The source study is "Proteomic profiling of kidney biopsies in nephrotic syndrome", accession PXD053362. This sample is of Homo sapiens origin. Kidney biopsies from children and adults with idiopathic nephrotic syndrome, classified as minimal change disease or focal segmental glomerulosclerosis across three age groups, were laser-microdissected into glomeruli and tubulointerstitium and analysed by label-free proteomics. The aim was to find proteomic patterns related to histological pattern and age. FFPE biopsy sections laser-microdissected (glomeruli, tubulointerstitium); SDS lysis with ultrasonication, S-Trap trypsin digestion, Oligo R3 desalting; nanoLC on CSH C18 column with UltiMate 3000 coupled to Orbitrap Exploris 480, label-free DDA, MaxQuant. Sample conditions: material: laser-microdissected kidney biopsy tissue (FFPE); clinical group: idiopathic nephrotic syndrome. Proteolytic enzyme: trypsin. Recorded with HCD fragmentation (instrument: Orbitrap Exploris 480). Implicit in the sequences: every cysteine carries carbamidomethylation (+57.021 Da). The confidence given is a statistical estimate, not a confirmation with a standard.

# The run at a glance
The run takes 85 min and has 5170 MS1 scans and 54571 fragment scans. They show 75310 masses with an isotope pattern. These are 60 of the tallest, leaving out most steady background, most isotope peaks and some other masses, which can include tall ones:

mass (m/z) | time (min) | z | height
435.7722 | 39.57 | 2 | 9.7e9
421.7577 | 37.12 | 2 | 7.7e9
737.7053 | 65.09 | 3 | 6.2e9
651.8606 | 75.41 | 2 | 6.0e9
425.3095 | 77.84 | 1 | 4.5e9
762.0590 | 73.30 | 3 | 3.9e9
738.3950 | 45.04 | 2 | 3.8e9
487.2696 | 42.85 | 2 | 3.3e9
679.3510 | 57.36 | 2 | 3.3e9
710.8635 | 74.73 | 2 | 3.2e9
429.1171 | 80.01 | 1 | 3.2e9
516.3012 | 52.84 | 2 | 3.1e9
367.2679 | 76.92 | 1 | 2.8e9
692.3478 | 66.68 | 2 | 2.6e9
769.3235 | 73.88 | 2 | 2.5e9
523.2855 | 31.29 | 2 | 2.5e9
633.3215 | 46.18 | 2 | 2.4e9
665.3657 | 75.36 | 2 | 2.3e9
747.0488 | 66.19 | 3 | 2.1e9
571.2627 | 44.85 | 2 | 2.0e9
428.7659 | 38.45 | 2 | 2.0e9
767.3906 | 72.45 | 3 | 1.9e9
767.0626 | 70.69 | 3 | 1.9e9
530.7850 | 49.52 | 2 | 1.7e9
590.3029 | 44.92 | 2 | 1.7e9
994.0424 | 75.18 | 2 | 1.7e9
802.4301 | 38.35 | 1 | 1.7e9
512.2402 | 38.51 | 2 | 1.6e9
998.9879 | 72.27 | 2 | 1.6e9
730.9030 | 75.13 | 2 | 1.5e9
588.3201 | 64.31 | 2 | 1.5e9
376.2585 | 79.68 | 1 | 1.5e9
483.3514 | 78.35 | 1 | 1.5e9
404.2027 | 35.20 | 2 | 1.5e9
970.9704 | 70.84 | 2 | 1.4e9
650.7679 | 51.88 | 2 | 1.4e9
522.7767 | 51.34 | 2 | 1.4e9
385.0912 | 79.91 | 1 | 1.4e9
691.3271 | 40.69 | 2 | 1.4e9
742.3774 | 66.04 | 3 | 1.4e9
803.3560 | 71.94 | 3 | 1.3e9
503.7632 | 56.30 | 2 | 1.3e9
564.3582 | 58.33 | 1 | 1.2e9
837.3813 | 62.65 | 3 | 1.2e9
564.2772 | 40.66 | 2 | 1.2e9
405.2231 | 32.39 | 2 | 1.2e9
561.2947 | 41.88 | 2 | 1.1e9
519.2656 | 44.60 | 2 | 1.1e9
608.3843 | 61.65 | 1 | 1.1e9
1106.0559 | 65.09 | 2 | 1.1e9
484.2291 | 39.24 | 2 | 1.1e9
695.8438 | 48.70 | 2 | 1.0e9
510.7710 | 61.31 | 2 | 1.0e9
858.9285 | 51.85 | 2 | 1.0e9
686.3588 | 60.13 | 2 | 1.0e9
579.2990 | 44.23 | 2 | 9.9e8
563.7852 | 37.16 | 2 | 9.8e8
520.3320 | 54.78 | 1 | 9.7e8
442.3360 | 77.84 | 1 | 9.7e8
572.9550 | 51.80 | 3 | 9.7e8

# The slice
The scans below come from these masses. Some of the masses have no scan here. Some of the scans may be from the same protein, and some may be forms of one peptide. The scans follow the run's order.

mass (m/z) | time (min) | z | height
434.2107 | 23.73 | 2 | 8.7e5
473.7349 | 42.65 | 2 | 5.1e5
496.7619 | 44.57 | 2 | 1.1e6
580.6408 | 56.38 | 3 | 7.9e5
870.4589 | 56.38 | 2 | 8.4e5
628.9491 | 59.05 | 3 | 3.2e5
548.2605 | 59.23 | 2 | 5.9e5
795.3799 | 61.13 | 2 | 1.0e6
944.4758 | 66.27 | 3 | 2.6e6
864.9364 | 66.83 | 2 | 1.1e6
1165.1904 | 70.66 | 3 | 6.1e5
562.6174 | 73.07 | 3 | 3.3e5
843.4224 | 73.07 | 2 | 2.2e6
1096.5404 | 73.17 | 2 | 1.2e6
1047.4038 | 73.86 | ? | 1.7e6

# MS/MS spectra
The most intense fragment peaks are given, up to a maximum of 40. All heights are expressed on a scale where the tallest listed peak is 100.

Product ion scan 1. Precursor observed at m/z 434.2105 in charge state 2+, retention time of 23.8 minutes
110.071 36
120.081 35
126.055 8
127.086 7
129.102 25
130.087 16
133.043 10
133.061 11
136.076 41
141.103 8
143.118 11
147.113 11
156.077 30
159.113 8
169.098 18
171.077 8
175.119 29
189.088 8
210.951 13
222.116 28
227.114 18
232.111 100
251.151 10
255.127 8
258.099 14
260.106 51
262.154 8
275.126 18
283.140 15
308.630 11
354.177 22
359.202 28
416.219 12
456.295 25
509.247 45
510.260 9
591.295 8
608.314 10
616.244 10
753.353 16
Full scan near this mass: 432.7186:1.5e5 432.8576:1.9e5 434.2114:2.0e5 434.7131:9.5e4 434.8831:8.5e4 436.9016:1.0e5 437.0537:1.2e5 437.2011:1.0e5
Rank 1: CVVPGQAH - 95%
Peak annotations: a2 = 232.111, b2 = 260.106, y5 = 509.247, Imm-H = 110.071, y1 = 156.077, internal-PGQA = 354.177, y2 = 227.114, internal-PGQ = 283.140, a1 = 133.043, y6 = 608.314, y5^2 = 255.127, y6-17 = 591.295

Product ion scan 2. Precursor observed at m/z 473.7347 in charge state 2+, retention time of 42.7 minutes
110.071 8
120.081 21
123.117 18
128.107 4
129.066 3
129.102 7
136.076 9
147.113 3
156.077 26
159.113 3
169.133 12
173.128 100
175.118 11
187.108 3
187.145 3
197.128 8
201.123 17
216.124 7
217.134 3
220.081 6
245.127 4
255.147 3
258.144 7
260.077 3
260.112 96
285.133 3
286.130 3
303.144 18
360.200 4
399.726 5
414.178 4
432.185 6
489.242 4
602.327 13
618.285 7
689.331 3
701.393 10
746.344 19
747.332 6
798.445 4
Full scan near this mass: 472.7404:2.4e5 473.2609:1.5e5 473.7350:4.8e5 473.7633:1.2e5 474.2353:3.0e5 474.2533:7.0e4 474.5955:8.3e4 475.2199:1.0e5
Rank 1: SIGASVEFH - 99%
Peak annotations: a2 = 173.128, y1 = 156.077, Imm-F = 120.081, y7 = 746.344, y2 = 303.144, b2 = 201.123, Imm-H = 110.071, b3 = 258.144, y5 = 618.285, y3 = 432.185, y3-18 = 414.178, internal-GA = 129.066, internal-SV-28 = 159.113, y2-18 = 285.133, internal-SV = 187.108, y6 = 689.331

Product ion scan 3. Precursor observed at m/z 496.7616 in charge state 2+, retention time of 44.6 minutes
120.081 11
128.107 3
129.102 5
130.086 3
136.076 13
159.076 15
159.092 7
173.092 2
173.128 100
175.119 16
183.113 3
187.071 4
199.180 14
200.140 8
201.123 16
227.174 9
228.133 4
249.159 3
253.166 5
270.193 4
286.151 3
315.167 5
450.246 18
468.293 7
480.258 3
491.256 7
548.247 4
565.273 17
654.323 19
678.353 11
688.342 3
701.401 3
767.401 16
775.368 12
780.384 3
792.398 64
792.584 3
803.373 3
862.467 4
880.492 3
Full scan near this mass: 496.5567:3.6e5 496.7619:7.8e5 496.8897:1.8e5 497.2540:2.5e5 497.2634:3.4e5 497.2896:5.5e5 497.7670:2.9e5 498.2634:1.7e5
Rank 1: TVNLDFQR - 99%
Peak annotations: a2 = 173.128, y6 = 792.398, y3 = 450.246, y4 = 565.273, y1 = 175.119, b2 = 201.123, y6-17 = 775.368, Imm-F = 120.081, y5 = 678.353, internal-NL-28 = 200.140, b3 = 315.167, internal-NL = 228.133, y4-17 = 548.247, b2-18 = 183.113, y2-17 = 286.151

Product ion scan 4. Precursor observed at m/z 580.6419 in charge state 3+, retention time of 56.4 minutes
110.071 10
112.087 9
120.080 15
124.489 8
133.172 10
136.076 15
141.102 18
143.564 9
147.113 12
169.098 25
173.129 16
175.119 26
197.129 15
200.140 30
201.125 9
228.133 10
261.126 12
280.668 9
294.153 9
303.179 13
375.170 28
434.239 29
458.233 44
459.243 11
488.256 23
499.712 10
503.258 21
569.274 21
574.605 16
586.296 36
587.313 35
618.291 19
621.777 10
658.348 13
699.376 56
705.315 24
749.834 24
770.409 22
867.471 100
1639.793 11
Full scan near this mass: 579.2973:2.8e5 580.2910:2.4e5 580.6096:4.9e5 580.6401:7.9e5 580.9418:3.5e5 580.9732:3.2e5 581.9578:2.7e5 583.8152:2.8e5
Rank 1: NIM(ox)LVASQPALQGPER - 99%
Peak annotations: y8 = 867.471, y6 = 699.376, y4 = 458.233, y5 = 586.296, b5 = 587.313, a2 = 200.140, y8^2 = 434.239, b3 = 375.170, y1 = 175.119, internal-PA = 169.098, b4 = 488.256, y7 = 770.409, y5-17 = 569.274, internal-PA-28 = 141.102, b6 = 658.348, internal-IM(ox) = 261.126, b2 = 228.133, Imm-R-17 = 112.087

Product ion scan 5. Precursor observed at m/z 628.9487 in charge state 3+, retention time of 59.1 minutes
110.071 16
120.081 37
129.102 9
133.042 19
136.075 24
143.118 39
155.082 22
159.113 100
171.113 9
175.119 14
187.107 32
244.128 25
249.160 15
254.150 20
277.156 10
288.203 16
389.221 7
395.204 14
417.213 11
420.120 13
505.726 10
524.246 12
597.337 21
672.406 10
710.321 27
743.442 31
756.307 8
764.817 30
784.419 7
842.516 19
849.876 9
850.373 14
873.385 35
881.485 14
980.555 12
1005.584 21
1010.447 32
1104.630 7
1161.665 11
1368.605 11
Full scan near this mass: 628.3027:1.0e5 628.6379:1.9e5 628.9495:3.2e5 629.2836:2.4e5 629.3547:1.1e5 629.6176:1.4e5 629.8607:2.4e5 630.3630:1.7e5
Rank 1: SVGICGSDVHYWEYGR - 99%
Peak annotations: a2 = 159.113, internal-GI-28 = 143.118, y6 = 873.385, b2 = 187.107, y7 = 1010.447, y12^2 = 764.817, y5 = 710.321, b3 = 244.128, Imm-Y = 136.075, Imm-C(cam) = 133.042, Imm-H = 110.071, y1 = 175.119, y14^2+i = 850.373, y3 = 395.204, internal-CGSD = 420.120, y4 = 524.246, y11 = 1368.605, y7^2 = 505.726, y14^2 = 849.876, internal-GI = 171.113, y12-17^2 = 756.307

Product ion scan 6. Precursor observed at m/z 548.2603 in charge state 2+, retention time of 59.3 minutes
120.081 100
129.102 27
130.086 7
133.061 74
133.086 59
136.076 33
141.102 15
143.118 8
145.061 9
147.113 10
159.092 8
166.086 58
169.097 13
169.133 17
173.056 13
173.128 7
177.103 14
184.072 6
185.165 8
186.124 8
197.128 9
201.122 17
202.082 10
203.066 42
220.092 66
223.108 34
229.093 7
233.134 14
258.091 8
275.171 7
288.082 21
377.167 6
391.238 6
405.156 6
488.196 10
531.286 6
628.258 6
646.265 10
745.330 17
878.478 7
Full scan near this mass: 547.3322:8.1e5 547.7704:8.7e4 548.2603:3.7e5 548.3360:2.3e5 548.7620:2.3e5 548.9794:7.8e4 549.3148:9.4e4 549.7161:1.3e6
Rank 1: TGPCFTVISN - 60% / none of these - 40%
Peak annotations: Imm-F = 120.081, y1 = 133.061, y2 = 220.092, y2-17 = 203.066, b7-18 = 745.330, b6-18 = 646.265, y2-18 = 202.082, internal-PCF = 405.156

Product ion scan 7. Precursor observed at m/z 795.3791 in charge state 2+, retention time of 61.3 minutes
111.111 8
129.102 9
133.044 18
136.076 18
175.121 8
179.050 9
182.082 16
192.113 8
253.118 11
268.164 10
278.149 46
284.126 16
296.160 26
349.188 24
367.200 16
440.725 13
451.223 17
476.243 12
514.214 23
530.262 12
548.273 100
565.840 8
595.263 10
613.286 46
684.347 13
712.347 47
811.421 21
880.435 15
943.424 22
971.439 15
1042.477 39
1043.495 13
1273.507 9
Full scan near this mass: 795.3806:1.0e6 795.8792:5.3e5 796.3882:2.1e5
Rank 1: VPADTEVVCAPPTAY - 99%
Peak annotations: y5 = 548.273, b7 = 712.347, internal-PPT-18 = 278.149, b6 = 613.286, b10 = 1042.477, internal-PPT = 296.160, internal-PADTE = 514.214, b8 = 811.421, Imm-Y = 136.076, Imm-C(cam) = 133.044, y4 = 451.223, internal-APPT = 367.200, y1 = 182.082, internal-PAD = 284.126, b9 = 971.439, y5-18 = 530.262, y2 = 253.118, b3 = 268.164, b6-18 = 595.263

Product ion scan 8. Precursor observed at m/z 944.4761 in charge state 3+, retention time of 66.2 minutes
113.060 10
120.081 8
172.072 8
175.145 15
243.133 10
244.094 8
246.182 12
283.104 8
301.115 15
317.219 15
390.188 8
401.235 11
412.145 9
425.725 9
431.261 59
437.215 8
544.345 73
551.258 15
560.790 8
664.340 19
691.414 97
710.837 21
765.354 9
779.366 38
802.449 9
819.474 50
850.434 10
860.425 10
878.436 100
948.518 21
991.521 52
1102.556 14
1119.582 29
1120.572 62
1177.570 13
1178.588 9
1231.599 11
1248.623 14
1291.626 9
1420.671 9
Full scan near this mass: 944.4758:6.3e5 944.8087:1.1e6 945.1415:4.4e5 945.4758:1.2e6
Rank 1: none found

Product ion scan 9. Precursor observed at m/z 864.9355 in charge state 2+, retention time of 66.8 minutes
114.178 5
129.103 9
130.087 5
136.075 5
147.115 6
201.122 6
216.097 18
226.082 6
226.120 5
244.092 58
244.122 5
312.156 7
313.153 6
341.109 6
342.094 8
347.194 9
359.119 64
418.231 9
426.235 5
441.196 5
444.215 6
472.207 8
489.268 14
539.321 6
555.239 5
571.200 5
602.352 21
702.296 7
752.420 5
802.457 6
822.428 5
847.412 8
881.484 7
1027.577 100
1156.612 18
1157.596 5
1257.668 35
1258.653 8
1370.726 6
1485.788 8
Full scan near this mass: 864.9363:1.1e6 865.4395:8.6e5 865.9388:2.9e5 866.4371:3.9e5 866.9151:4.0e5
Rank 1: NEDITEPQSILAAAEK - 99%
Peak annotations: y10 = 1027.577, b3 = 359.119, b2 = 244.092, y12 = 1257.668, y6 = 602.352, y11 = 1156.612, a2 = 216.097, y5 = 489.268, y1-18 = 129.103, y3 = 347.194, y4 = 418.231, b4 = 472.207, y14 = 1485.788, b3-17 = 342.094, b6 = 702.296, y1 = 147.115, internal-PQS = 313.153, internal-PQSIL = 539.321, b2-18 = 226.082, internal-SI = 201.122, y8 = 802.457, b3-18 = 341.109, y1-17 = 130.087, internal-PQSI = 426.235, internal-PQ = 226.120, b5-18 = 555.239

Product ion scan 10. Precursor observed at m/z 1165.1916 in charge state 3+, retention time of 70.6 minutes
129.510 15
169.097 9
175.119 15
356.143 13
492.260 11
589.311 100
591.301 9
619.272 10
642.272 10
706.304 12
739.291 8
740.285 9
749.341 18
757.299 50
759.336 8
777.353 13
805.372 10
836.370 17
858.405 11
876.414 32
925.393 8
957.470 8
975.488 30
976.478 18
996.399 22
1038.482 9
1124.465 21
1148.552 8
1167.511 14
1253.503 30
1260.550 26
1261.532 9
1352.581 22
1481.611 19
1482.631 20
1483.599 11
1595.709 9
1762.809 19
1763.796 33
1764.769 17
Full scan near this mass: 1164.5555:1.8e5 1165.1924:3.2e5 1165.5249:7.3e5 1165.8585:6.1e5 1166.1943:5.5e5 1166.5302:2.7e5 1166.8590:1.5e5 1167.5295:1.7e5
Rank 1: VSGISM(ox)DVAVPEETGQDPALEVEQCSCPPGYR - 90%
Peak annotations: y5 = 589.311, b9 = 876.414, y10 = 1253.503, b10 = 975.488, y11 = 1352.581, y8 = 996.399, y9 = 1124.465, y15 = 1762.809, y12 = 1481.611, y6 = 749.341, y7 = 836.370, y1 = 175.119, internal-PEE = 356.143, b7 = 706.304, y4 = 492.260, b9-18 = 858.405, b8 = 805.372, internal-PEETGQ = 642.272, b2-18 = 169.097, b10-18 = 957.470

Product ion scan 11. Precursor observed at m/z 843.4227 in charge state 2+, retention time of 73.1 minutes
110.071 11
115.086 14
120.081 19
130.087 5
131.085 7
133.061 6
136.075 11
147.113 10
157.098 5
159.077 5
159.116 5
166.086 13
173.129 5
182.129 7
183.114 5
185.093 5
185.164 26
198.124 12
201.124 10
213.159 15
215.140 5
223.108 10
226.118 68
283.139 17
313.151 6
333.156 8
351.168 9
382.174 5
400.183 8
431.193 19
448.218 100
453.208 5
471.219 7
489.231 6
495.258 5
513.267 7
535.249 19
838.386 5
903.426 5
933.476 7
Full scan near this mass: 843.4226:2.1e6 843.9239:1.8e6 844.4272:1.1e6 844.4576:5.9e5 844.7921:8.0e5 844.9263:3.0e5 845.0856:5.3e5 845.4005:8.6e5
Rank 1: VISSGSVASYVTSPQGF - 90%
Peak annotations: y4 = 448.218, internal-PQ = 226.118, a2 = 185.164, y4-17 = 431.193, y5 = 535.249, Imm-F = 120.081, internal-PQG = 283.139, b2 = 213.159, y1 = 166.086, internal-PQ-28 = 198.124, Imm-Y = 136.075, internal-IS = 201.124, y2 = 223.108, y3 = 351.168, y3-18 = 333.156, b6-18 = 513.267, internal-SPQ = 313.151, internal-IS-28 = 173.129, internal-IS-18 = 183.114, internal-SP = 185.093, internal-AS = 159.077, internal-SP-28 = 157.098

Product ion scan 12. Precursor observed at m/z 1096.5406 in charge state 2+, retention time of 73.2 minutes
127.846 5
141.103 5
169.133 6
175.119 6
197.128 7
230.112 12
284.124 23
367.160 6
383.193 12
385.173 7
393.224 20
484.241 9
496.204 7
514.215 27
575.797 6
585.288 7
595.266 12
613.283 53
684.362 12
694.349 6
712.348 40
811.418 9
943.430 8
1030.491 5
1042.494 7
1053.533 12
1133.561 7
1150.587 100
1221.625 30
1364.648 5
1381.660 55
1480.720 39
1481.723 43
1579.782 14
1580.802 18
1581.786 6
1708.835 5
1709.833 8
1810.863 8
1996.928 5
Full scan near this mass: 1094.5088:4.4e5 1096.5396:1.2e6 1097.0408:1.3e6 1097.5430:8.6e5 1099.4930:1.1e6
Compared with scan 7, the neutral mass is about 602.32 Da heavier. The peaks in common include that scan's b6, b7, b8 and b10. Shifted by that mass: that scan's y4 to 1053.533 (y9 here), y5 to 1150.587 (y10 here).
Rank 1: VPADTEVVCAPPTAYIDFAR - 99%
Peak annotations: y10 = 1150.587, y12 = 1381.660, b6 = 613.283, y13+i = 1481.723, b7 = 712.348, y13 = 1480.720, y11 = 1221.625, internal-PADTE = 514.215, internal-PAD = 284.124, y3 = 393.224, y14 = 1579.782, b6-18 = 595.266, y9 = 1053.533, b4 = 383.193, b8 = 811.418, b5 = 484.241, y15+i = 1709.833, a6 = 585.288, b10 = 1042.494, b2 = 197.128, y10-17 = 1133.561, internal-PADT = 385.173, a2 = 169.133, y1 = 175.119, y10^2 = 575.797, y15 = 1708.835

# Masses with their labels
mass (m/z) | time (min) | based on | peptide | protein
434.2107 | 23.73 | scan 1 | CVVPGQAH | HSPG2
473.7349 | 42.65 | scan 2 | SIGASVEFH | HSPG2
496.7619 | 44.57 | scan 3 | TVNLDFQR | ASAH1
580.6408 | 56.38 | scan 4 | NIM(ox)LVASQPALQGPER | HSPG2
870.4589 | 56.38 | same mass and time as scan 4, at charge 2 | NIM(ox)LVASQPALQGPER | HSPG2
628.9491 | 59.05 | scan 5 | SVGICGSDVHYWEYGR | SORD
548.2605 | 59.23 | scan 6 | TGPCFTVISN (uncertain) | FBN1, if the peptide is right
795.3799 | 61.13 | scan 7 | VPADTEVVCAPPTAY | TPI1
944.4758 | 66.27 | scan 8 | unknown | -
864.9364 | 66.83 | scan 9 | NEDITEPQSILAAAEK | GSTK1
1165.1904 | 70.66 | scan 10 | VSGISM(ox)DVAVPEETGQDPALEVEQCSCPPGYR | HSPG2
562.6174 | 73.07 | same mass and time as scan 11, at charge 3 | VISSGSVASYVTSPQGF | HSPG2
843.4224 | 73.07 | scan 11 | VISSGSVASYVTSPQGF | HSPG2
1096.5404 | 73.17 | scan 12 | VPADTEVVCAPPTAYIDFAR | TPI1
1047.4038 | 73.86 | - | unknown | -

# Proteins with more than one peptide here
- Scans 1, 2, 4, 10 and 11: 5 peptides of Basement membrane-specific heparan sulfate proteoglycan core protein (HSPG2, P98160). These scans cover residues 168-184, 1102-1133, 1441-1456, 2173-2180 and 3412-3420 of its 4391 residues.
- Scans 7 and 12: 2 peptides of Triosephosphate isomerase (TPI1, P60174). These scans cover residues 34-53 of its 249 residues.